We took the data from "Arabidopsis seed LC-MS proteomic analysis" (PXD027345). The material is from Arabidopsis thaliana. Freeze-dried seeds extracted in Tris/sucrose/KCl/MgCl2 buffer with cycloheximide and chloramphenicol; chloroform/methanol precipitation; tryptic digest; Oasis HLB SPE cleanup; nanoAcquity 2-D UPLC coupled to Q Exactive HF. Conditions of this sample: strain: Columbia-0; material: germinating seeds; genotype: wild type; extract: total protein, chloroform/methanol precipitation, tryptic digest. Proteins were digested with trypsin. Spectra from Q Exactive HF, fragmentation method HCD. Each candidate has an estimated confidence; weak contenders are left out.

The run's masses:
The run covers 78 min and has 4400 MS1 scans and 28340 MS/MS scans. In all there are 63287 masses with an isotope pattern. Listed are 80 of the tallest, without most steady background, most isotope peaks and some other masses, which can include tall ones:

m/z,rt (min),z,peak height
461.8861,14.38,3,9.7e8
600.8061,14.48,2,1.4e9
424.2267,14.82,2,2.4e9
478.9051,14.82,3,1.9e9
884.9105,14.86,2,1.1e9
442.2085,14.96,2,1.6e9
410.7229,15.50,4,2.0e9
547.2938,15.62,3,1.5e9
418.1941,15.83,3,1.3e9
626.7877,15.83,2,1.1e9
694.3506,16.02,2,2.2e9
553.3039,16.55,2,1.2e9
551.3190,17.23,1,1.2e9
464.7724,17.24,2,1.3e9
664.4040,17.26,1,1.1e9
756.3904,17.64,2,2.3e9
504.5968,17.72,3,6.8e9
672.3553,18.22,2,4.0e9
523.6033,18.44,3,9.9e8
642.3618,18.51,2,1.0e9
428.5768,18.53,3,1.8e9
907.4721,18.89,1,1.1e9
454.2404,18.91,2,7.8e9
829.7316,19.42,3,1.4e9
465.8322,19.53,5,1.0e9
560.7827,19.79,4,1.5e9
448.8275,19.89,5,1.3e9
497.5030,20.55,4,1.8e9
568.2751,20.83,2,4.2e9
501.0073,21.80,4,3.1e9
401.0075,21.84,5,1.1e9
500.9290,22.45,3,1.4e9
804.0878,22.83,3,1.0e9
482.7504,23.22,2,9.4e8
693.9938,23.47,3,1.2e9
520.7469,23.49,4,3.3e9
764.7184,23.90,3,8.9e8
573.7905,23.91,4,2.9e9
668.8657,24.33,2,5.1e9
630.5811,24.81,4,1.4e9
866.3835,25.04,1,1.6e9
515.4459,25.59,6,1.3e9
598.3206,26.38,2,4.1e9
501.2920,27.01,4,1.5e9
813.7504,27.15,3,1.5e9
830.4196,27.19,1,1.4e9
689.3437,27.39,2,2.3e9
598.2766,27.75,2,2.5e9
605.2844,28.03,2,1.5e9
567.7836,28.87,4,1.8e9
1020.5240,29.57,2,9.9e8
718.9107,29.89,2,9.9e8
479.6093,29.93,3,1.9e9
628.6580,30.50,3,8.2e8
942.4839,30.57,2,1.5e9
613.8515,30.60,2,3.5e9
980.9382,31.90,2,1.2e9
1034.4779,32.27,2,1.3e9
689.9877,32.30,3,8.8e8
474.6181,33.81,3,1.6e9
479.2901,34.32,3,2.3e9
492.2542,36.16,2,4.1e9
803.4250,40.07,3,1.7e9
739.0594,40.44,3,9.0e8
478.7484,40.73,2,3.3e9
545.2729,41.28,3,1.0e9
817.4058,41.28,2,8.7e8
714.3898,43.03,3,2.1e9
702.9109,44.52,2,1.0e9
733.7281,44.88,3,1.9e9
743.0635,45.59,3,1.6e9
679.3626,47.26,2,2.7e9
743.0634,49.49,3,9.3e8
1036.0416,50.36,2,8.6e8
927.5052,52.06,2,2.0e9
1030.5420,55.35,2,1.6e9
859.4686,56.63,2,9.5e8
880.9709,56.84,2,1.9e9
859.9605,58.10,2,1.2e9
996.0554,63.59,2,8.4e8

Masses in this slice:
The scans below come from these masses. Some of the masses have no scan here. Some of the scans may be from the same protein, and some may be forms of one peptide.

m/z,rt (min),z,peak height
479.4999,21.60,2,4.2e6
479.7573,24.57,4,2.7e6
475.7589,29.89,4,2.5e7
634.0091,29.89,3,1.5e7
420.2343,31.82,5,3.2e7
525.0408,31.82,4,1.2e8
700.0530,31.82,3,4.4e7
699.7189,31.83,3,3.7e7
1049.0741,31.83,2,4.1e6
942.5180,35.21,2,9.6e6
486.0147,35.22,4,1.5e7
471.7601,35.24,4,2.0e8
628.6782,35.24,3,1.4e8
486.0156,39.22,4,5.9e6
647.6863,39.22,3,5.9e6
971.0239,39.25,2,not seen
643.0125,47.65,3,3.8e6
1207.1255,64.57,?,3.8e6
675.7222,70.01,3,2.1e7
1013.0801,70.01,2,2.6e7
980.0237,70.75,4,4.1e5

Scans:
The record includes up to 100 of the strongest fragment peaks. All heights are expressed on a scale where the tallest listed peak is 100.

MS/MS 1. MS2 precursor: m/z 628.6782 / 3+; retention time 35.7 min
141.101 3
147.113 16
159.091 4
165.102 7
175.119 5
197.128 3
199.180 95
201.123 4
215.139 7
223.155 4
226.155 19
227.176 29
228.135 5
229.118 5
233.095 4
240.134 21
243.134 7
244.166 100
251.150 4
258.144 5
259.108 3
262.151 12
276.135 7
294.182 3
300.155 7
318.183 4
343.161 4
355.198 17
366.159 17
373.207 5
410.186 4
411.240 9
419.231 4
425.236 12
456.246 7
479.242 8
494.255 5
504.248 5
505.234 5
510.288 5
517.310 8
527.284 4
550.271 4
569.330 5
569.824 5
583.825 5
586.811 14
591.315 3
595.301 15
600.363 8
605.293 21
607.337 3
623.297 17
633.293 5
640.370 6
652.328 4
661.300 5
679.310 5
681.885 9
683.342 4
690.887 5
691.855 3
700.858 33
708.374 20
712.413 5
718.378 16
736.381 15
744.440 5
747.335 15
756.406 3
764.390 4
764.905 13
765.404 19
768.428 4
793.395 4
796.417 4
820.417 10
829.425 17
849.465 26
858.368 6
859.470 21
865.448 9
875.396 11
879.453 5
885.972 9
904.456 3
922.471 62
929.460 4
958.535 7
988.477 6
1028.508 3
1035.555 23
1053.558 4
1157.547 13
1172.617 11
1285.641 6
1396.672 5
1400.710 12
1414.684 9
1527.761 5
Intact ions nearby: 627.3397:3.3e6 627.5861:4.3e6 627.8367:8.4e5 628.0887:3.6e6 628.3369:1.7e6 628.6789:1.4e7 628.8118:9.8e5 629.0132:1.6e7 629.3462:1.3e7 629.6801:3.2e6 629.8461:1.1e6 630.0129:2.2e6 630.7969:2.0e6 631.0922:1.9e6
Fragment matches: 147.113 = y1 +K; 244.166 = y2 +P; 373.207 = y3 +E; 504.248 = y4 +M; 605.293 = y5 +T; 718.378 = y6 +L; 865.448 = y7 +F; 922.471 = y8 +G; 1035.555 = y9 +I; 1172.617 = y10 +H; 586.811 = y10++; 652.328 = y11++ +M; 1400.710 = y12 +P; 700.858 = y12++; 764.905 = y13++ +K; 829.425 = y14++ +E; 885.972 = y15++ +I; 227.176 = b2 +II; 712.413 = b6; 849.465 = b7 +H; 425.236 = b7++; 510.288 = b9++ +IG; 583.825 = b10++ +F; 640.370 = b11++ +L; 690.887 = b12++ +T; 756.406 = b13++ +M; 226.155 = y2-H2O; 355.198 = y3-H2O; 904.456 = y8-H2O; 1285.641 = y11-H2O; 691.855 = y12-H2O++; 820.417 = y14-H2O++; 681.885 = b12-H2O++; 199.180 = a2; 197.128 = internal LT-H2O; 215.139 = internal LT; 223.155 = internal HI-CO; 233.095 = internal TM; 240.134 = internal EK-H2O; 243.134 = internal IE; 251.150 = internal HI; 258.144 = internal EK; 318.183 = internal IGF; 366.159 = internal PMH; 419.231 = internal GFLT; 479.242 = internal PMHI; 494.255 = internal KPMH; 765.404 = y13++ iso1
Proposed peptides:
#1 IIEKPMHIGFLTMEPK (99%)

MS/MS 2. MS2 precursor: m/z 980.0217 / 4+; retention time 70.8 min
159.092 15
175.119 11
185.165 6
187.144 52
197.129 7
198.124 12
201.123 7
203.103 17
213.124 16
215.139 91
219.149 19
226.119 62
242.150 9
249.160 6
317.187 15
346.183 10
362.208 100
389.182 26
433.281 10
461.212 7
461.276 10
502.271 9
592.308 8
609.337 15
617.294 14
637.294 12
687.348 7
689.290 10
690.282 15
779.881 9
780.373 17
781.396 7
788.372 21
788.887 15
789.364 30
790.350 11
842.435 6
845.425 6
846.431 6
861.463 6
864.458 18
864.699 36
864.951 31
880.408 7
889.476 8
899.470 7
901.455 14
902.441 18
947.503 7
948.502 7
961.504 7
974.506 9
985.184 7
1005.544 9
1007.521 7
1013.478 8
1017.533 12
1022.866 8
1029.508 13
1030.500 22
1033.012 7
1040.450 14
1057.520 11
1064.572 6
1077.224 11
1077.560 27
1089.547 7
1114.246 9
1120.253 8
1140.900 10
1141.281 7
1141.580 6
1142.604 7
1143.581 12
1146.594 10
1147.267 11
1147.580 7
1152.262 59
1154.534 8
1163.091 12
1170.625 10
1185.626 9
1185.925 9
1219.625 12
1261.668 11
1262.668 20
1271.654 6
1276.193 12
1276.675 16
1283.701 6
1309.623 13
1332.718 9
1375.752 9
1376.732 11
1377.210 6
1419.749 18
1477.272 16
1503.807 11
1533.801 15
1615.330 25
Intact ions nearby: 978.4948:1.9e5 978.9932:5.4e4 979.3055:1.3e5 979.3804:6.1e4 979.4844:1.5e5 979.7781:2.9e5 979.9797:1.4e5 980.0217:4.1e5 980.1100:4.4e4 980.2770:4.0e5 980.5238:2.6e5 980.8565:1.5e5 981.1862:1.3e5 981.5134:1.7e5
Fragment matches: 175.119 = y1 +R; 637.294 = y5; 880.408 = y7 +KD; 1040.450 = y8 +C(cam); 1309.623 = y11 +GVI; 1033.012 = y18++; 1089.547 = y19++ +I; 1163.091 = y20++ +F; 1219.625 = y21++ +I; 1332.718 = y23++ +LL; 1419.749 = y25++ +SS; 1477.272 = y26++ +D; 985.184 = y26+++; 1533.801 = y27++ +L; 1022.866 = y27+++; 1615.330 = y28++ +Y; 1077.224 = y28+++; 1152.262 = y30+++ +PQ; 215.139 = b2 +TL; 362.208 = b3 +F; 461.276 = b4 +V; 1077.560 = b9; 1185.626 = b31+++; 788.887 = y14-H2O++; 197.129 = b2-H2O; 1146.594 = b10-H2O; 1147.580 = b10-NH3; 187.144 = a2; 433.281 = a4; 198.124 = internal PQ-CO; 201.123 = internal SL; 226.119 = internal PQ; 389.182 = internal PQY; 617.294 = internal PQYLD
Proposed peptides:
#1 TLFVPQYLDSSLLIFIRQGEATLGVIC(cam)KDEFGER as its M+2 isotope (98%)

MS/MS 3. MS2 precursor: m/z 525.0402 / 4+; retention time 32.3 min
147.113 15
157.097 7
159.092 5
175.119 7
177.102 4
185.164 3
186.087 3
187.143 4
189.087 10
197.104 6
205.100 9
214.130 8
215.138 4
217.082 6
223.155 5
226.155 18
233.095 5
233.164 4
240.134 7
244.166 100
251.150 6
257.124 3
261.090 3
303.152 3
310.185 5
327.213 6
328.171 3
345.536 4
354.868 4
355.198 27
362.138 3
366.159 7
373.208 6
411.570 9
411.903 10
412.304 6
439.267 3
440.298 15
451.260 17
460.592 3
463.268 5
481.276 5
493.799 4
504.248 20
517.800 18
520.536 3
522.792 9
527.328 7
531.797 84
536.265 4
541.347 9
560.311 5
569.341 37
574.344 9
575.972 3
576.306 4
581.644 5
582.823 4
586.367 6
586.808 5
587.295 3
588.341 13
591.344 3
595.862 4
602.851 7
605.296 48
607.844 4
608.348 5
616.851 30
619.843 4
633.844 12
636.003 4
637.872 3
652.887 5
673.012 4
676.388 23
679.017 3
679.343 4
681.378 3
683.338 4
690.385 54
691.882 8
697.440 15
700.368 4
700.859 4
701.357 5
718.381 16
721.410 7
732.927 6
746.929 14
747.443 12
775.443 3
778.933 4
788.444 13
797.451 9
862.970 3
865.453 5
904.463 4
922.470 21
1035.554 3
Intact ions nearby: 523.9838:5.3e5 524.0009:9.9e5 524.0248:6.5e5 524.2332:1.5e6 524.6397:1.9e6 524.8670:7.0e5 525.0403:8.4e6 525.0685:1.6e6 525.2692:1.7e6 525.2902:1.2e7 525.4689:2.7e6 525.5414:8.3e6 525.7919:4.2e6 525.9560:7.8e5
Relative to scan 1, this peptide measures about 213.12 Da heavier. The peaks in common include that scan's y4, y5, y6, y7, y8, y9, y10++ and y12++. Moved by the same mass, divided by the ion's charge: scan 1's b2 to 440.298 (b4 here), b7++ to 531.797 (b9++ here), b9++ to 616.851 (b11++ here), b10++ to 690.385 (b12++ here), b11++ to 746.929 (b13++ here).
Fragment matches: 147.113 = y1 +K; 244.166 = y2 +P; 373.208 = y3 +E; 504.248 = y4 +M; 605.296 = y5 +T; 303.152 = y5++; 718.381 = y6 +L; 865.453 = y7 +F; 922.470 = y8 +G; 1035.554 = y9 +I; 586.808 = y10++ +H; 700.859 = y12++ +PM; 214.130 = b2 +GR; 327.213 = b3 +I; 440.298 = b4 +I; 569.341 = b5 +E; 697.440 = b6 +K; 463.268 = b8++ +PM; 531.797 = b9++ +H; 354.868 = b9+++; 588.341 = b10++ +I; 616.851 = b11++ +G; 411.570 = b11+++; 690.385 = b12++ +F; 460.592 = b12+++; 746.929 = b13++ +L; 797.451 = b14++ +T; 862.970 = b15++ +M; 226.155 = y2-H2O; 355.198 = y3-H2O; 700.368 = y6-H2O; 701.357 = y6-NH3; 904.463 = y8-H2O; 197.104 = b2-NH3; 310.185 = b3-NH3; 522.792 = b9-H2O++; 607.844 = b11-H2O++; 681.378 = b12-H2O++; 788.444 = b14-H2O++; 412.304 = a4; 541.347 = a5; 520.536 = precursor-H2O++++; 187.143 = internal LT-CO; 205.100 = internal TM-CO; 215.138 = internal LT; 223.155 = internal HI-CO; 233.095 = internal TM; 251.150 = internal HI; 261.090 = internal ME; 362.138 = internal TME; 366.159 = internal PMH; 536.265 = internal PMHIG; 683.338 = internal PMHIGF; 411.903 = b11+++ iso1; 608.348 = b11-H2O++ iso1
Proposed peptides:
#1 GRIIEKPMHIGFLTMEPK (99%)

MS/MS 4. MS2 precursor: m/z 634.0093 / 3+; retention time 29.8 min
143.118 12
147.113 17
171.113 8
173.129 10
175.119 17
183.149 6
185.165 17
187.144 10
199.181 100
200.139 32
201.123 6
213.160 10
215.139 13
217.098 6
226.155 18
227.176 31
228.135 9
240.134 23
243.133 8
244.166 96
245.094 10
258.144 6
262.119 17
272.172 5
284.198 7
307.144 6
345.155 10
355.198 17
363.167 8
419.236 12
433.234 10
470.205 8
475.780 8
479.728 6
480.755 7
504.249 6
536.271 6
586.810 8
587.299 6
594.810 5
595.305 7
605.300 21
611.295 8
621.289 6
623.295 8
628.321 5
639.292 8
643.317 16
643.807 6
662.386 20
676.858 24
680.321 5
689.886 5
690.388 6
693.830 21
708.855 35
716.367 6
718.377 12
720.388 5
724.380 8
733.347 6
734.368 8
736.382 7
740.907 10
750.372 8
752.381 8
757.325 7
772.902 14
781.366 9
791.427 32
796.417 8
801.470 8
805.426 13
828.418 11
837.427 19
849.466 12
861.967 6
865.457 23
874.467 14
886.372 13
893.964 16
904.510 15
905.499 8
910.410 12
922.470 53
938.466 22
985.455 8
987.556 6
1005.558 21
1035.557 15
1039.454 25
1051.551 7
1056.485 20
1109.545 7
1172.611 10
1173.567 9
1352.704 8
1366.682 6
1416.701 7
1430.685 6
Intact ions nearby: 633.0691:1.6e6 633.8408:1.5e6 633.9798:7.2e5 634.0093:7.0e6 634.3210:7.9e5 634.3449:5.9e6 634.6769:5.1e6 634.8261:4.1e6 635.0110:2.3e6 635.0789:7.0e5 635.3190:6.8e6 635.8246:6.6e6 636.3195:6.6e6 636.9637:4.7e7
Compared with scan 1, this peptide measures about 15.99 Da heavier. Shared peaks include that scan's y1, y2, y4, y5, y6, y8, y10 and y10++. Moved by the same mass, divided by the ion's charge: scan 1's b7 to 865.457, b7++ to 433.234, y12 to 1416.701, y12++ to 708.855, y13++ to 772.902.
Fragment matches: 147.113 = y1 +K; 244.166 = y2 +P; 504.249 = y4 +ME; 605.300 = y5 +T; 718.377 = y6 +L; 922.470 = y8 +GF; 1172.611 = y10 +HI; 586.810 = y10++; 1416.701 = y12 +PM(ox); 708.855 = y12++; 772.902 = y13++ +K; 837.427 = y14++ +E; 893.964 = y15++ +I; 227.176 = b2 +II; 865.457 = b7; 433.234 = b7++; 1035.557 = b9 +IG; 226.155 = y2-H2O; 355.198 = y3-H2O; 1352.704 = y12-CH4SO; 676.858 = y12-CH4SO++; 740.907 = y13-CH4SO++; 805.426 = y14-CH4SO++; 828.418 = y14-H2O++; 861.967 = y15-CH4SO++; 689.886 = b12-H2O++; 199.181 = a2; 690.388 = b12-H2O++ iso1
Proposed peptides:
#1 IIEKPM(ox)HIGFLTMEPK (98%)

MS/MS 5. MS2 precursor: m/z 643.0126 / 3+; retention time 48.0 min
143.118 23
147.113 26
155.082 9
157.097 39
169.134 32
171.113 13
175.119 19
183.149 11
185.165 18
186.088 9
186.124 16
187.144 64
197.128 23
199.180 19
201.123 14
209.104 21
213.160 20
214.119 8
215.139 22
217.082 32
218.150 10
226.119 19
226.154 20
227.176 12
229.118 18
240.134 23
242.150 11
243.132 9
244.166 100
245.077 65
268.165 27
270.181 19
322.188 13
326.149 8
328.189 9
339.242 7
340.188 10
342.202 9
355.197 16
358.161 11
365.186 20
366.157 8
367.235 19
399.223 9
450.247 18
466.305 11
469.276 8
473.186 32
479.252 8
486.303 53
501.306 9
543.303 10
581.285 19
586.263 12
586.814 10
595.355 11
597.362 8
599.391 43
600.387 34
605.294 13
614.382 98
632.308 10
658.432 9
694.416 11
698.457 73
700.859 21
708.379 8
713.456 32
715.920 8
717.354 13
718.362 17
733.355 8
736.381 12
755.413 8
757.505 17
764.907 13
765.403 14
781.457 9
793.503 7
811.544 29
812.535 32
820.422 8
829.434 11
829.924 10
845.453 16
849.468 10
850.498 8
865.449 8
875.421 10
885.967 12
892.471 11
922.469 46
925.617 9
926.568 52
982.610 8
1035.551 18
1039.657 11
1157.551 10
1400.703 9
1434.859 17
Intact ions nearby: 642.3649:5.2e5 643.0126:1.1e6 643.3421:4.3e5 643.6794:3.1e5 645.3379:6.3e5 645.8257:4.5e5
Compared with scan 1, this peptide measures about 43.00 Da heavier. Recurring here: that scan's y8, y9, y10++, y12, y12++, y13++, y14++ and y15++. Moved by the same mass: scan 1's b2 to 270.181, b6 to 755.413, b7 to 892.471.
Fragment matches: 147.113 = y1 +K; 244.166 = y2 +P; 605.294 = y5 +TME; 865.449 = y7 +FL; 922.469 = y8 +G; 1035.551 = y9 +I; 586.814 = y10++ +H; 1400.703 = y12 +PM; 700.859 = y12++; 764.907 = y13++ +K; 829.434 = y14++ +E; 885.967 = y15++ +I; 157.097 = b1 +(carb)-I; 270.181 = b2 +I; 399.223 = b3 +E; 755.413 = b6 +KPM; 892.471 = b7 +H; 226.154 = y2-H2O; 355.197 = y3-H2O; 820.422 = y14-H2O++; 366.157 = internal PMH; 765.403 = y13++ iso1
Proposed peptides:
#1 (carb)-IIEKPMHIGFLTMEPK (90%)

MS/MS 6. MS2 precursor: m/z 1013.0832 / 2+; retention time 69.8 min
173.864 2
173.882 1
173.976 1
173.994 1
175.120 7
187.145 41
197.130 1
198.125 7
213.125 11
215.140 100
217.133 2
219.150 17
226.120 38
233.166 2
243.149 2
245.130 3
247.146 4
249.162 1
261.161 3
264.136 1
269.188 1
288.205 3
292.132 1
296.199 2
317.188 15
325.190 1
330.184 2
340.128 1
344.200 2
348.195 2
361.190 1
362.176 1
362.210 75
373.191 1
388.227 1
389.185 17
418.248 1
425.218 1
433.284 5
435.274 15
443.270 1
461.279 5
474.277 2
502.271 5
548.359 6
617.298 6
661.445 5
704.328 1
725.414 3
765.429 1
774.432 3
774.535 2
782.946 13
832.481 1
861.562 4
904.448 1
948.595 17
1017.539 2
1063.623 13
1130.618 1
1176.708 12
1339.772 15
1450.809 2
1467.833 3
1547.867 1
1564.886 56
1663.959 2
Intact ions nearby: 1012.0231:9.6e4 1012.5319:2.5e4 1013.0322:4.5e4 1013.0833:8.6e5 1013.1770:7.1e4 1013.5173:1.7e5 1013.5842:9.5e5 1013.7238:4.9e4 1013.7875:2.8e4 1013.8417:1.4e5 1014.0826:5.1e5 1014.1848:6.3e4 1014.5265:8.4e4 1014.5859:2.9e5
Fragment matches: 175.120 = y1 +R; 288.205 = y2 +I; 435.274 = y3 +F; 548.359 = y4 +I; 661.445 = y5 +L; 774.535 = y6 +L; 861.562 = y7 +S; 948.595 = y8 +S; 1063.623 = y9 +D; 1176.708 = y10 +L; 1339.772 = y11 +Y; 1467.833 = y12 +Q; 1564.886 = y13 +P; 782.946 = y13++; 1663.959 = y14 +V; 832.481 = y14++; 215.140 = b2 +TL; 362.210 = b3 +F; 461.279 = b4 +V; 418.248 = y3-NH3; 1450.809 = y12-NH3; 725.414 = y12-H2O++; 1547.867 = y13-NH3; 774.432 = y13-NH3++; 197.130 = b2-H2O; 344.200 = b3-H2O; 443.270 = b4-H2O; 187.145 = a2; 433.284 = a4; 198.125 = internal PQ-CO; 219.150 = internal FV-CO; 226.120 = internal PQ; 233.166 = internal LF-CO; 247.146 = internal FV; 261.161 = internal LF; 264.136 = internal QY-CO; 292.132 = internal QY; 325.190 = internal VPQ; 389.185 = internal PQY; 502.271 = internal PQYL; 617.298 = internal PQYLD; 704.328 = internal PQYLDS
Proposed peptides:
#1 TLFVPQYLDSSLLIFIR (99%)

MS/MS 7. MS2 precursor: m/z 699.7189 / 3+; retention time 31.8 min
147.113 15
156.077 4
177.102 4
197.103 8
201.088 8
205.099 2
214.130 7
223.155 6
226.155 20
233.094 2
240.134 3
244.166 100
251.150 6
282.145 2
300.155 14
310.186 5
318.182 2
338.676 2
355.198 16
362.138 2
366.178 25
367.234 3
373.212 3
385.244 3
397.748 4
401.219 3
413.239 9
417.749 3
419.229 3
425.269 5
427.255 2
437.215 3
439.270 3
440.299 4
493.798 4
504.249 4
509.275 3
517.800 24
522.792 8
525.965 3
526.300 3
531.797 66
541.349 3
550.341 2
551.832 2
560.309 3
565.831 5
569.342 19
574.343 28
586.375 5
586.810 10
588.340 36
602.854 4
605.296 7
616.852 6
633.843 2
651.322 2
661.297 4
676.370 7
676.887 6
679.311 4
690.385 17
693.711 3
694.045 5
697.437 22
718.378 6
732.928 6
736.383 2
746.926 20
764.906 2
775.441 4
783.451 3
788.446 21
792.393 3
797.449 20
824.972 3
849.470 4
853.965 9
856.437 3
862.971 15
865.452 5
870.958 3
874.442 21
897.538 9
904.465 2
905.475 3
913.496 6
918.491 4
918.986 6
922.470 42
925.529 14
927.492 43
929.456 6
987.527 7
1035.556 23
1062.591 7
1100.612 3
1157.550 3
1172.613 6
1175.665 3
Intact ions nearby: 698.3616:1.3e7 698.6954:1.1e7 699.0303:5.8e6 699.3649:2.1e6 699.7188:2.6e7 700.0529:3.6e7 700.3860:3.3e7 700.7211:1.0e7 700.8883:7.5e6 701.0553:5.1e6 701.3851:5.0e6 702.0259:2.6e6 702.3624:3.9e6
The same neutral mass as scan 3, at another charge and at about the same time. Recurring here: that scan's y3, y4, y5, y6, y7, y8, y9 and y10++.
Fragment matches: 147.113 = y1 +K; 244.166 = y2 +P; 373.212 = y3 +E; 504.249 = y4 +M; 605.296 = y5 +T; 718.378 = y6 +L; 865.452 = y7 +F; 922.470 = y8 +G; 1035.556 = y9 +I; 1172.613 = y10 +H; 586.810 = y10++; 764.906 = y13++ +KPM; 214.130 = b2 +GR; 440.299 = b4 +II; 569.342 = b5 +E; 697.437 = b6 +K; 397.748 = b7++ +P; 925.529 = b8 +M; 1062.591 = b9 +H; 531.797 = b9++; 1175.665 = b10 +I; 588.340 = b10++; 616.852 = b11++ +G; 690.385 = b12++ +F; 746.926 = b13++ +L; 797.449 = b14++ +T; 862.971 = b15++ +M; 927.492 = b16++ +E; 226.155 = y2-H2O; 355.198 = y3-H2O; 904.465 = y8-H2O; 509.275 = y9-H2O++; 197.103 = b2-NH3; 310.186 = b3-NH3; 522.792 = b9-H2O++; 788.446 = b14-H2O++; 853.965 = b15-H2O++; 918.491 = b16-H2O++; 918.986 = b16-NH3++; 541.349 = a5; 897.538 = a8; 693.711 = precursor-H2O+++; 694.045 = precursor-NH3+++; 177.102 = internal GF-CO; 205.099 = internal GF; 223.155 = internal HI-CO; 233.094 = internal TM; 251.150 = internal HI; 318.182 = internal IGF; 362.138 = internal TME; 419.229 = internal GFLT
Proposed peptides:
#1 GRIIEKPMHIGFLTMEPK (99%)

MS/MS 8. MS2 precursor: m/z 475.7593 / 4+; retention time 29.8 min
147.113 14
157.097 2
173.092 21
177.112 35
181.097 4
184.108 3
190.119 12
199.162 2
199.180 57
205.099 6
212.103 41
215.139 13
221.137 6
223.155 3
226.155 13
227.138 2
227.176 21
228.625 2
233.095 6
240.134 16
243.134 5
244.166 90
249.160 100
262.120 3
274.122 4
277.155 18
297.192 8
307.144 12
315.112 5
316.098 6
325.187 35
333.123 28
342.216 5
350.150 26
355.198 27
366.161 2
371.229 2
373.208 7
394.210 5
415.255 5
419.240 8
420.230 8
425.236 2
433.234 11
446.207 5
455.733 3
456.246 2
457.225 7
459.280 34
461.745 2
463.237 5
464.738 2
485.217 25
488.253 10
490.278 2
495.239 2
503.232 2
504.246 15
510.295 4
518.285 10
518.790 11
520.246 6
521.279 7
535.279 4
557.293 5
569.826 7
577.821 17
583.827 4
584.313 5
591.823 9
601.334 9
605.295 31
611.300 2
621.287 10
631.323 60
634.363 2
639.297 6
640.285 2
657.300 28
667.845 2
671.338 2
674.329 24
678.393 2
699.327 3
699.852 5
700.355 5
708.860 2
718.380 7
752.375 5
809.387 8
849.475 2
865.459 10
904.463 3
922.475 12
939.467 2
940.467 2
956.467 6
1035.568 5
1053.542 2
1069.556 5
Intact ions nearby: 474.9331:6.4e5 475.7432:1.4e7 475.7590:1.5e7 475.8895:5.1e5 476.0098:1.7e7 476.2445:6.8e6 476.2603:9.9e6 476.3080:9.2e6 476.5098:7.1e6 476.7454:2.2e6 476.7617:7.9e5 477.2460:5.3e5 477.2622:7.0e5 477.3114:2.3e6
The same neutral mass as scan 4, in a different charge state and at about the same time. Recurring here: scan 4's b9, y1, y2, y4, y5, y6, y8 and y12++.
Fragment matches: 147.113 = y1 +K; 244.166 = y2 +P; 373.208 = y3 +E; 504.246 = y4 +M; 605.295 = y5 +T; 718.380 = y6 +L; 922.475 = y8 +GF; 461.745 = y8++; 708.860 = y12++; 227.176 = b2 +II; 865.459 = b7; 433.234 = b7++; 1035.568 = b9 +IG; 518.285 = b9++; 591.823 = b10++ +F; 226.155 = y2-H2O; 227.138 = y2-NH3; 355.198 = y3-H2O; 904.463 = y8-H2O; 699.852 = y12-H2O++; 199.180 = a2; 371.229 = internal IEK; 495.239 = internal PM(ox)HI; 699.327 = internal PM(ox)HIGF; 518.790 = b9++ iso1; 700.355 = y12-H2O++ iso1
Proposed peptides:
#1 IIEKPM(ox)HIGFLTMEPK (98%)

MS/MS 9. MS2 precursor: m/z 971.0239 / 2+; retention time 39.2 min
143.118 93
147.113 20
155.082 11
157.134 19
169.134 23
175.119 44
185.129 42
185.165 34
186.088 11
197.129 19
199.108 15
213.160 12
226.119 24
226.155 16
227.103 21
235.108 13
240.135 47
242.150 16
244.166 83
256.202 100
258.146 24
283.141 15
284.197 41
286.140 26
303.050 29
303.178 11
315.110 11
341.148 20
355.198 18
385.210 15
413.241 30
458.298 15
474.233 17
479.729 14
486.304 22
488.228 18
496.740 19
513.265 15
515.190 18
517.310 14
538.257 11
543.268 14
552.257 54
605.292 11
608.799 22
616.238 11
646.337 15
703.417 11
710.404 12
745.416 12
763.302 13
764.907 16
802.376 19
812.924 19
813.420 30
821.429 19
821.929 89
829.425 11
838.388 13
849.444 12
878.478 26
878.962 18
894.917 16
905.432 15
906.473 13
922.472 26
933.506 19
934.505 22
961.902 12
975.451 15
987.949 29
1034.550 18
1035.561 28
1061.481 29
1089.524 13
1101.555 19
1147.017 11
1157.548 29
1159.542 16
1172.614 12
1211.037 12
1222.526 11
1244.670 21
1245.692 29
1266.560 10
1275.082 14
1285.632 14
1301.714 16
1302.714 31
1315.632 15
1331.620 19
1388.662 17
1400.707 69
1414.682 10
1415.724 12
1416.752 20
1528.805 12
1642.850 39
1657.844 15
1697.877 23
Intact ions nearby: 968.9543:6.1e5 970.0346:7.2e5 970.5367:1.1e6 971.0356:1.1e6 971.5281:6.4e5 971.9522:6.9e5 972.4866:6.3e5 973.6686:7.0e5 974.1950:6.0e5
Relative to scan 1, the neutral mass is about 57.02 Da heavier. Shared peaks include that scan's y2, y5, y8, y9, y10, y12, y13++ and y14++. Moved by the same mass: scan 1's b2 to 284.197.
Fragment matches: 147.113 = y1 +K; 244.166 = y2 +P; 605.292 = y5 +TME; 922.472 = y8 +GFL; 1035.561 = y9 +I; 1172.614 = y10 +H; 1400.707 = y12 +PM; 1528.805 = y13 +K; 764.907 = y13++; 1657.844 = y14 +E; 829.425 = y14++; 284.197 = b2 +(cam)-II; 413.241 = b3 +E; 1697.877 = b14; 849.444 = b14++; 226.155 = y2-H2O; 355.198 = y3-H2O; 143.118 = a1; 256.202 = a2
Proposed peptides:
#1 (cam)-IIEKPMHIGFLTMEPK (70%)

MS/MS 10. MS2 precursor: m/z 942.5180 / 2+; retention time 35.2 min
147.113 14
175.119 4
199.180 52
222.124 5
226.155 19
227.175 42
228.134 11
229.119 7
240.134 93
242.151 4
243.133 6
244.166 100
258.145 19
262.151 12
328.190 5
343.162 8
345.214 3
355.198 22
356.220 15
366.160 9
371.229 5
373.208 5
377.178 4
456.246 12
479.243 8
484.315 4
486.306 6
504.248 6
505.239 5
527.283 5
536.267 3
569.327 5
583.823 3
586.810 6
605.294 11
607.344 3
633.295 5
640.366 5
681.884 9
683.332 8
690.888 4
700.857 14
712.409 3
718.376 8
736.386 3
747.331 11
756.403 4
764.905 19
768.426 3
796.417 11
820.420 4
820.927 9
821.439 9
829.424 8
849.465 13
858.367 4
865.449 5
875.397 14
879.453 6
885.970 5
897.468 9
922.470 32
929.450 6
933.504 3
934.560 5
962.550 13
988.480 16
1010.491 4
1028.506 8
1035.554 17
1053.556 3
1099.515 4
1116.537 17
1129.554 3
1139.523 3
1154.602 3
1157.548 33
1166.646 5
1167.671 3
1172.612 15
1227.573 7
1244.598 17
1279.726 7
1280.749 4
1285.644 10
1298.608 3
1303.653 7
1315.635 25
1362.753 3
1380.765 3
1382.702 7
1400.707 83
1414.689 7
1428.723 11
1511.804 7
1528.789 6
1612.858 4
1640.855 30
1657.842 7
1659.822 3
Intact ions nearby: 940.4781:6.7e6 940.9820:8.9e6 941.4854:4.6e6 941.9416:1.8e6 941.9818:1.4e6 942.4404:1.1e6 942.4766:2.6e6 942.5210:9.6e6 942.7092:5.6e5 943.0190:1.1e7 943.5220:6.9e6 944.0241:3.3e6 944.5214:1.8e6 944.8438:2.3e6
The same neutral mass as scan 1, in a different charge state and at about the same time. Shared peaks include that scan's y9, y10, y10++, y12, y12++, y13++, y14++ and y15++.
Fragment matches: 147.113 = y1 +K; 244.166 = y2 +P; 373.208 = y3 +E; 504.248 = y4 +M; 605.294 = y5 +T; 718.376 = y6 +L; 865.449 = y7 +F; 922.470 = y8 +G; 1035.554 = y9 +I; 1172.612 = y10 +H; 586.810 = y10++; 1303.653 = y11 +M; 1400.707 = y12 +P; 700.857 = y12++; 1528.789 = y13 +K; 764.905 = y13++; 1657.842 = y14 +E; 829.424 = y14++; 885.970 = y15++ +I; 227.175 = b2 +II; 356.220 = b3 +E; 484.315 = b4 +K; 712.409 = b6 +PM; 849.465 = b7 +H; 962.550 = b8 +I; 1166.646 = b10 +GF; 583.823 = b10++; 1279.726 = b11 +L; 640.366 = b11++; 1380.765 = b12 +T; 690.888 = b12++; 1511.804 = b13 +M; 756.403 = b13++; 1640.855 = b14 +E; 820.927 = b14++; 226.155 = y2-H2O; 355.198 = y3-H2O; 1154.602 = y10-H2O; 1285.644 = y11-H2O; 1382.702 = y12-H2O; 820.420 = y14-H2O++; 1362.753 = b12-H2O; 681.884 = b12-H2O++; 199.180 = a2; 934.560 = a8; 1612.858 = a14; 933.504 = precursor-H2O++; 240.134 = internal EK-H2O; 243.133 = internal IE; 258.145 = internal EK; 366.160 = internal PMH; 371.229 = internal IEK; 479.243 = internal PMHI; 536.267 = internal PMHIG; 683.332 = internal PMHIGF
Proposed peptides:
#1 IIEKPMHIGFLTMEPK (99%)

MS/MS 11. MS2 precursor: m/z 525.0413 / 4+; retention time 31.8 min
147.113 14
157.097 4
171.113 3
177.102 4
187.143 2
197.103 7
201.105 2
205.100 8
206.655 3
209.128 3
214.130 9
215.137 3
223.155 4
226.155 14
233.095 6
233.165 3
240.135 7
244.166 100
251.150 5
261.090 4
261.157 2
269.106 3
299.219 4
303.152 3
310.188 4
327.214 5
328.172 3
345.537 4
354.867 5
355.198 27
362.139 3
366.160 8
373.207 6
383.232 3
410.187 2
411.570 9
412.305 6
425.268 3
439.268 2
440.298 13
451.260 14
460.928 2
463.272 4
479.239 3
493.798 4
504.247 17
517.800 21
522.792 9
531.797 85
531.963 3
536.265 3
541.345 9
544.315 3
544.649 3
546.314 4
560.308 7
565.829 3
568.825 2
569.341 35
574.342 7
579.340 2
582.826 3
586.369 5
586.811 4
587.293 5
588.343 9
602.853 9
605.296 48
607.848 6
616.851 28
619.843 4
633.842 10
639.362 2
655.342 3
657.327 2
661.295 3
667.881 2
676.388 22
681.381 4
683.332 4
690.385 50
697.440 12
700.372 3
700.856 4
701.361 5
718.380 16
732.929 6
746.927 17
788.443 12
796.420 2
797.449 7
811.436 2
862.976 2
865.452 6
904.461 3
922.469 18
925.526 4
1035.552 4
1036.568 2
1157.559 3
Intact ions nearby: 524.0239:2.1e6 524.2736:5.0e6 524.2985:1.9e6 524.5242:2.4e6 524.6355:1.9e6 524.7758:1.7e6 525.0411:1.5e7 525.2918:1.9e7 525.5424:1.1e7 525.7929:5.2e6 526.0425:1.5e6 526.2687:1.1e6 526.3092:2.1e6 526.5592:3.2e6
Same neutral mass as scan 7, at another charge and at about the same time. Recurring here: scan 7's y3, y4, y5, y6, y7, y8, y9 and y10++.
Fragment matches: 147.113 = y1 +K; 244.166 = y2 +P; 373.207 = y3 +E; 504.247 = y4 +M; 605.296 = y5 +T; 303.152 = y5++; 718.380 = y6 +L; 865.452 = y7 +F; 922.469 = y8 +G; 1035.552 = y9 +I; 586.811 = y10++ +H; 700.856 = y12++ +PM; 214.130 = b2 +GR; 327.214 = b3 +I; 440.298 = b4 +I; 569.341 = b5 +E; 697.440 = b6 +K; 925.526 = b8 +PM; 463.272 = b8++; 531.797 = b9++ +H; 354.867 = b9+++; 588.343 = b10++ +I; 616.851 = b11++ +G; 411.570 = b11+++; 690.385 = b12++ +F; 746.927 = b13++ +L; 797.449 = b14++ +T; 862.976 = b15++ +M; 226.155 = y2-H2O; 355.198 = y3-H2O; 700.372 = y6-H2O; 904.461 = y8-H2O; 197.103 = b2-NH3; 310.188 = b3-NH3; 522.792 = b9-H2O++; 579.340 = b10-H2O++; 607.848 = b11-H2O++; 681.381 = b12-H2O++; 788.443 = b14-H2O++; 299.219 = a3; 412.305 = a4; 541.345 = a5; 171.113 = internal IG; 187.143 = internal LT-CO; 205.100 = internal TM-CO; 215.137 = internal LT; 223.155 = internal HI-CO; 233.095 = internal TM; 233.165 = internal FL-CO; 251.150 = internal HI; 261.090 = internal ME; 261.157 = internal FL; 269.106 = internal MH; 362.139 = internal TME; 366.160 = internal PMH; 536.265 = internal PMHIG; 683.332 = internal PMHIGF; 701.361 = y12++ iso1
Proposed peptides:
#1 GRIIEKPMHIGFLTMEPK (99%)

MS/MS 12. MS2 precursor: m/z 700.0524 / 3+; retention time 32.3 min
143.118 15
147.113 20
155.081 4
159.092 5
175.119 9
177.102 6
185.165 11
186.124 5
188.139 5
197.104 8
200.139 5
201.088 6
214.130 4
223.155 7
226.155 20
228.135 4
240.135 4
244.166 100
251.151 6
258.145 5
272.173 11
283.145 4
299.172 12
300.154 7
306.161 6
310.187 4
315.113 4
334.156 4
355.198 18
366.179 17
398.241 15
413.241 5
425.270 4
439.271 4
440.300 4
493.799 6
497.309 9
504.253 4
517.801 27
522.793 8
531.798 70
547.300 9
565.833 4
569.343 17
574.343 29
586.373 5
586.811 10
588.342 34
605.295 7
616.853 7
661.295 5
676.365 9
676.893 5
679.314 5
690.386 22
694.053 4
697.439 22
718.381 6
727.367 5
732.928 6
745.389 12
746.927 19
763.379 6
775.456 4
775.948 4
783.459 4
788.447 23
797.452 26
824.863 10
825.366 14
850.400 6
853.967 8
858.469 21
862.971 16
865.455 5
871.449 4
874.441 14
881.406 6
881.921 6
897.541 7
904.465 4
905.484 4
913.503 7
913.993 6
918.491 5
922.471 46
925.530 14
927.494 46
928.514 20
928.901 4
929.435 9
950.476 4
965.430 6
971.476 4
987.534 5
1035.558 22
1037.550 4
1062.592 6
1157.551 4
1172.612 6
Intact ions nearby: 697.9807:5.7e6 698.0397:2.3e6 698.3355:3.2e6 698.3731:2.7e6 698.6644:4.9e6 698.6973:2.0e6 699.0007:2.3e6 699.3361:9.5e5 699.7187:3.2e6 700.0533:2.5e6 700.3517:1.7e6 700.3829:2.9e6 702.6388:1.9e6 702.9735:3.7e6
Fragment matches: 147.113 = y1 +K; 244.166 = y2 +P; 504.253 = y4 +ME; 605.295 = y5 +T; 718.381 = y6 +L; 865.455 = y7 +F; 922.471 = y8 +G; 1035.558 = y9 +I; 1172.612 = y10 +H; 586.811 = y10++; 214.130 = b2 +GR; 440.300 = b4 +II; 569.343 = b5 +E; 697.439 = b6 +K; 925.530 = b8 +PM; 1062.592 = b9 +H; 531.798 = b9++; 588.342 = b10++ +I; 616.853 = b11++ +G; 690.386 = b12++ +F; 746.927 = b13++ +L; 797.452 = b14++ +T; 862.971 = b15++ +M; 927.494 = b16++ +E; 226.155 = y2-H2O; 355.198 = y3-H2O; 904.465 = y8-H2O; 197.104 = b2-NH3; 310.187 = b3-NH3; 522.793 = b9-H2O++; 788.447 = b14-H2O++; 853.967 = b15-H2O++; 918.491 = b16-H2O++; 897.541 = a8; 223.155 = internal HI-CO; 240.135 = internal EK-H2O; 251.151 = internal HI; 258.145 = internal EK
Proposed peptides:
#1 GRIIEKPMHIGFLTMEPK as its M+1 isotope (99%)

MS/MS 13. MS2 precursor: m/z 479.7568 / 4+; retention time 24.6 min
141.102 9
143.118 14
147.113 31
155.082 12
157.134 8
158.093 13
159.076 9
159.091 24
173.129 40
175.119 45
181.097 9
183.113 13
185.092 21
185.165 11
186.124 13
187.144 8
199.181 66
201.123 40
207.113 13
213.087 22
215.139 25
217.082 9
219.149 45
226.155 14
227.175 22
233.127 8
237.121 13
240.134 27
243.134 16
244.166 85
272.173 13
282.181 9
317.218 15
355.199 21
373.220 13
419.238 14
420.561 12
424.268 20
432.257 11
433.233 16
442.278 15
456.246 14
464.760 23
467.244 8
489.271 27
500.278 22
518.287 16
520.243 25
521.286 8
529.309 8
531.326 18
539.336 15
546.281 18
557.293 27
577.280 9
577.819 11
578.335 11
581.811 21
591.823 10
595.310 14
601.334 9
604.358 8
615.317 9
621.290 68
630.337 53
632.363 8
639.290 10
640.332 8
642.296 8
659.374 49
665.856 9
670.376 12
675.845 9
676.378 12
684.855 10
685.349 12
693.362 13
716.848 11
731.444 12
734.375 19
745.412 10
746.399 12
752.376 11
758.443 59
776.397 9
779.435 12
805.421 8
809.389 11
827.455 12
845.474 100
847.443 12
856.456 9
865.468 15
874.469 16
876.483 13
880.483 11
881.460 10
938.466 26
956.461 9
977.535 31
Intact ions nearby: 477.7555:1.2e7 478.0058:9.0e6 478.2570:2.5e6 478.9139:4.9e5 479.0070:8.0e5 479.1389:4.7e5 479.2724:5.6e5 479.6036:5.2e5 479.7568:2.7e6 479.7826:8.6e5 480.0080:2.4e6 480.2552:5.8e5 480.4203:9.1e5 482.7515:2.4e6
Relative to scan 8, this peptide measures about 15.99 Da heavier. Shared peaks include that scan's b2, b7, b7++, b9++, b10++, y1 and y2. Moved by the same mass, divided by the ion's charge: that scan's y4 to 520.243, y5 to 621.290, y6 to 734.375, y8 to 938.466, y12++ to 716.848.
Fragment matches: 147.113 = y1 +K; 244.166 = y2 +P; 520.243 = y4 +M(ox)E; 621.290 = y5 +T; 734.375 = y6 +L; 938.466 = y8 +GF; 716.848 = y12++; 227.175 = b2 +II; 865.468 = b7; 433.233 = b7++; 518.287 = b9++ +IG; 591.823 = b10++ +F; 226.155 = y2-H2O; 355.199 = y3-H2O; 456.246 = y4-CH4SO; 557.293 = y5-CH4SO; 670.376 = y6-CH4SO; 874.469 = y8-CH4SO; 684.855 = y12-CH4SO++; 282.181 = b5-H2O++; 847.443 = b7-H2O; 199.181 = a2
Proposed peptides:
#1 IIEKPM(ox)HIGFLTM(ox)EPK (98%)

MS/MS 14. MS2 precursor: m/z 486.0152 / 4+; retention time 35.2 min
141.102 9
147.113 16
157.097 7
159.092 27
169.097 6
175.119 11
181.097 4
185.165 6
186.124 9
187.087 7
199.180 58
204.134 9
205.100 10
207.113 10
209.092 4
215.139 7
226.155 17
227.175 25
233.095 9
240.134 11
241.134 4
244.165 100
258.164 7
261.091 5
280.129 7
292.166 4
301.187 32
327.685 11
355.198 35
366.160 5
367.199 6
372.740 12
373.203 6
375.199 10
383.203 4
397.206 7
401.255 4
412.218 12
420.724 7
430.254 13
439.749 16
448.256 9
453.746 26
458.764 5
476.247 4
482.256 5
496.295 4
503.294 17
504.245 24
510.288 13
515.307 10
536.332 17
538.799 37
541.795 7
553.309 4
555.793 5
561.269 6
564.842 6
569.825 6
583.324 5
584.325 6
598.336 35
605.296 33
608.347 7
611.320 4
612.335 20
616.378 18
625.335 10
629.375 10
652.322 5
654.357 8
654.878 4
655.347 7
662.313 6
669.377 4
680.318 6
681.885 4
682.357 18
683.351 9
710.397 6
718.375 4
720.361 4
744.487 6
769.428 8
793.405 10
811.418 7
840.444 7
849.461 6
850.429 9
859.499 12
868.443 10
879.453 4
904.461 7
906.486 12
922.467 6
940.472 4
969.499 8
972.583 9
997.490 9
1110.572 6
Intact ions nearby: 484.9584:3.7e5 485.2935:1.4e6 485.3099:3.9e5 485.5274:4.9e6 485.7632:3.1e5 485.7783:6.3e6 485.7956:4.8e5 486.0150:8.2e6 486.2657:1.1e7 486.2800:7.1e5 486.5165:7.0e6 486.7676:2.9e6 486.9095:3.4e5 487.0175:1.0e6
Fragment matches: 147.113 = y1 +K; 244.165 = y2 +P; 373.203 = y3 +E; 504.245 = y4 +M; 605.296 = y5 +T; 718.375 = y6 +L; 922.467 = y8 +GF; 227.175 = b2 +II; 769.428 = b6; 906.486 = b7 +H; 453.746 = b7++; 510.288 = b8++ +I; 538.799 = b9++ +G; 612.335 = b10++ +F; 226.155 = y2-H2O; 355.198 = y3-H2O; 904.461 = y8-H2O; 710.397 = b12-H2O++; 840.444 = b14-H2O++; 199.180 = a2; 366.160 = internal PMH; 412.218 = internal EK(cam)P
Proposed peptides:
#1 IIEK(cam)PMHIGFLTMEPK (50%)
#2 IIEKPMH(cam)IGFLTMEPK (10%)
#3 IIE(cam)KPMHIGFLTMEPK (5%)
#4 (cam)-IIEKPMHIGFLTMEPK (5%)
The doubt is over which residue is modified.

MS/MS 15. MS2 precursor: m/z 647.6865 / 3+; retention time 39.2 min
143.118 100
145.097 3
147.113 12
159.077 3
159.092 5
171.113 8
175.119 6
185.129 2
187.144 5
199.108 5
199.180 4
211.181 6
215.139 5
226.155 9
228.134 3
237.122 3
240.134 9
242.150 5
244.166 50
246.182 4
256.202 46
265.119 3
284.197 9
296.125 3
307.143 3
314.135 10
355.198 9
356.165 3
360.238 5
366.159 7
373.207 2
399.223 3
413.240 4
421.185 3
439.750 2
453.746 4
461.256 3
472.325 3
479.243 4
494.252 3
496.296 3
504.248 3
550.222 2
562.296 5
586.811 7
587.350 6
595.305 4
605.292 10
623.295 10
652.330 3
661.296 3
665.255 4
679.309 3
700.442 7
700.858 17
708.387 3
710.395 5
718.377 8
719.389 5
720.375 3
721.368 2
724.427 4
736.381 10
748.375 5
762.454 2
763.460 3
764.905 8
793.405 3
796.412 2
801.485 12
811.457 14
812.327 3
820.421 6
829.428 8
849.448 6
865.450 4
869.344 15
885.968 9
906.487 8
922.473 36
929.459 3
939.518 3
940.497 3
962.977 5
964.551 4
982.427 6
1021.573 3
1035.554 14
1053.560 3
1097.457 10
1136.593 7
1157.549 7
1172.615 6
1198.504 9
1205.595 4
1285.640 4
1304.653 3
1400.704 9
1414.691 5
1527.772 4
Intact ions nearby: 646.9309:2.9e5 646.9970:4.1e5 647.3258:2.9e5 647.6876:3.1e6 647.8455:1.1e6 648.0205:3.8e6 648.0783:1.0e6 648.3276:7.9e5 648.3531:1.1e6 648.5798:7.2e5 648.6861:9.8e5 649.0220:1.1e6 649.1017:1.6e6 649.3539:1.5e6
Against scan 10, this peptide measures about 57.02 Da heavier. The peaks in common include that scan's y9, y10, y10++, y12, y12++, y13++, y14++ and y15++. Moved by the same mass, divided by the ion's charge: that scan's b2 to 284.197, b3 to 413.240, b7 to 906.487, b14++ to 849.448.
Fragment matches: 147.113 = y1 +K; 244.166 = y2 +P; 373.207 = y3 +E; 504.248 = y4 +M; 605.292 = y5 +T; 718.377 = y6 +L; 865.450 = y7 +F; 922.473 = y8 +G; 1035.554 = y9 +I; 1172.615 = y10 +H; 586.811 = y10++; 652.330 = y11++ +M; 1400.704 = y12 +P; 700.858 = y12++; 764.905 = y13++ +K; 829.428 = y14++ +E; 885.968 = y15++ +I; 171.113 = b1 +(cam)-I; 284.197 = b2 +I; 413.240 = b3 +E; 906.487 = b7; 453.746 = b7++; 849.448 = b14++; 226.155 = y2-H2O; 355.198 = y3-H2O; 1285.640 = y11-H2O; 820.421 = y14-H2O++; 710.395 = b12-H2O++; 143.118 = a1; 256.202 = a2; 187.144 = internal LT-CO; 215.139 = internal LT; 366.159 = internal PMH; 479.243 = internal PMHI; 494.252 = internal KPMH
Proposed peptides:
#1 (cam)-IIEKPMHIGFLTMEPK (85%)

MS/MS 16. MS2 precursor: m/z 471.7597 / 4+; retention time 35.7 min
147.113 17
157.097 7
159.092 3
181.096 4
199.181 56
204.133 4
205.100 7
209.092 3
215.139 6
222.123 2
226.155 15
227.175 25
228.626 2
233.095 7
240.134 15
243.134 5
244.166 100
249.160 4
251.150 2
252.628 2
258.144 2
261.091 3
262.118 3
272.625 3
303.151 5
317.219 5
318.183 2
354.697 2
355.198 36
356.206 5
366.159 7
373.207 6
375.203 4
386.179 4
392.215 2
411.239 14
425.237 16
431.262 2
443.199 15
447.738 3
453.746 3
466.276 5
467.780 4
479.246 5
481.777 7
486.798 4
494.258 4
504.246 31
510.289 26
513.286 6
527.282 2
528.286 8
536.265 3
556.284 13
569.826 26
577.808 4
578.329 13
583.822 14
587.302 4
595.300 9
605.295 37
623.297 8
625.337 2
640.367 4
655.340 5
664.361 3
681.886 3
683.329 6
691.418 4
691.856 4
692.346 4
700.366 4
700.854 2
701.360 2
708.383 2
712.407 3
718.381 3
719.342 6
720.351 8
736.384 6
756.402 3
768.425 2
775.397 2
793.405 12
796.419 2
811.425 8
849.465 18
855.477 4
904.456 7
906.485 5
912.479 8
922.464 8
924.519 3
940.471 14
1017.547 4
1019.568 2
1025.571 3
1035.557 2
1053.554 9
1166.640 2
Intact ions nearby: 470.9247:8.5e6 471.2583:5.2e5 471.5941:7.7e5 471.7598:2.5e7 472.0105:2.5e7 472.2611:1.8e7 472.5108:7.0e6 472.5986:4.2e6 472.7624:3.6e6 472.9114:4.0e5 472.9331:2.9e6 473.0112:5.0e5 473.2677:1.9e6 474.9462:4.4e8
Same neutral mass as scan 1, in a different charge state and at about the same time. The peaks in common include scan 1's y2, y3, y4, y5, y6, y8, y9 and y12++.
Fragment matches: 147.113 = y1 +K; 244.166 = y2 +P; 373.207 = y3 +E; 504.246 = y4 +M; 252.628 = y4++; 605.295 = y5 +T; 303.151 = y5++; 718.381 = y6 +L; 922.464 = y8 +GF; 1035.557 = y9 +I; 700.854 = y12++ +PMH; 227.175 = b2 +II; 712.407 = b6; 849.465 = b7 +H; 425.237 = b7++; 481.777 = b8++ +I; 1019.568 = b9 +G; 510.289 = b9++; 1166.640 = b10 +F; 583.822 = b10++; 640.367 = b11++ +L; 756.402 = b13++ +TM; 226.155 = y2-H2O; 355.198 = y3-H2O; 700.366 = y6-H2O; 701.360 = y6-NH3; 904.456 = y8-H2O; 1017.547 = y9-H2O; 577.808 = y10-H2O++; 691.856 = y12-H2O++; 692.346 = y12-NH3++; 681.886 = b12-H2O++; 199.181 = a2; 205.100 = internal TM-CO; 215.139 = internal LT; 233.095 = internal TM; 240.134 = internal EK-H2O; 243.134 = internal IE; 251.150 = internal HI; 258.144 = internal EK; 261.091 = internal ME; 318.183 = internal IGF; 366.159 = internal PMH; 431.262 = internal IGFL; 479.246 = internal PMHI; 536.265 = internal PMHIG; 683.329 = internal PMHIGF
Proposed peptides:
#1 IIEKPMHIGFLTMEPK (99%)

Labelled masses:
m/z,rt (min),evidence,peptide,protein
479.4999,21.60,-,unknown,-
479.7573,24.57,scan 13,IIEKPM(ox)HIGFLTM(ox)EPK,At2g28490
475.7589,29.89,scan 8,IIEKPM(ox)HIGFLTMEPK,At2g28490
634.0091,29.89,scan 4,IIEKPM(ox)HIGFLTMEPK,At2g28490
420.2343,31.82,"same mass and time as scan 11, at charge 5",GRIIEKPMHIGFLTMEPK,At2g28490
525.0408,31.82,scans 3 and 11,GRIIEKPMHIGFLTMEPK,At2g28490
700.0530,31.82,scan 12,GRIIEKPMHIGFLTMEPK as its M+1 isotope,At2g28490
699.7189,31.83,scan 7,GRIIEKPMHIGFLTMEPK,At2g28490
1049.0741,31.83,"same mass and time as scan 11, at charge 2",GRIIEKPMHIGFLTMEPK,At2g28490
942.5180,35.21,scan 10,IIEKPMHIGFLTMEPK,At2g28490
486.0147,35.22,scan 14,IIEK(cam)PMHIGFLTMEPK (only a guess),"At2g28490, if the peptide is right"
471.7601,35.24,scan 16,IIEKPMHIGFLTMEPK,At2g28490
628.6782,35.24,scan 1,IIEKPMHIGFLTMEPK,At2g28490
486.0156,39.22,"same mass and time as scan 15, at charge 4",(cam)-IIEKPMHIGFLTMEPK,At2g28490
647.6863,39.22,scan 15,(cam)-IIEKPMHIGFLTMEPK,At2g28490
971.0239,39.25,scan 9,(cam)-IIEKPMHIGFLTMEPK (uncertain),"At2g28490, if the peptide is right"
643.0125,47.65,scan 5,(carb)-IIEKPMHIGFLTMEPK,At2g28490
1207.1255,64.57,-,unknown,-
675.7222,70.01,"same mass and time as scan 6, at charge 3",TLFVPQYLDSSLLIFIR,At2g28490
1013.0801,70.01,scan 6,TLFVPQYLDSSLLIFIR,At2g28490
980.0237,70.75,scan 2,TLFVPQYLDSSLLIFIRQGEATLGVIC(cam)KDEFGER as its M+2 isotope,At2g28490

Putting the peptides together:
- Scans 1, 2, 3, 4, 5, 6, 7, 8, 10, 11, 12, 13, 15 and 16: 4 peptides of Vicilin-like seed storage protein At2g28490 (At2g28490, Q9SK09). These scans cover residues 110-161 of its 511 residues. Scans 9 and 14 may belong here too.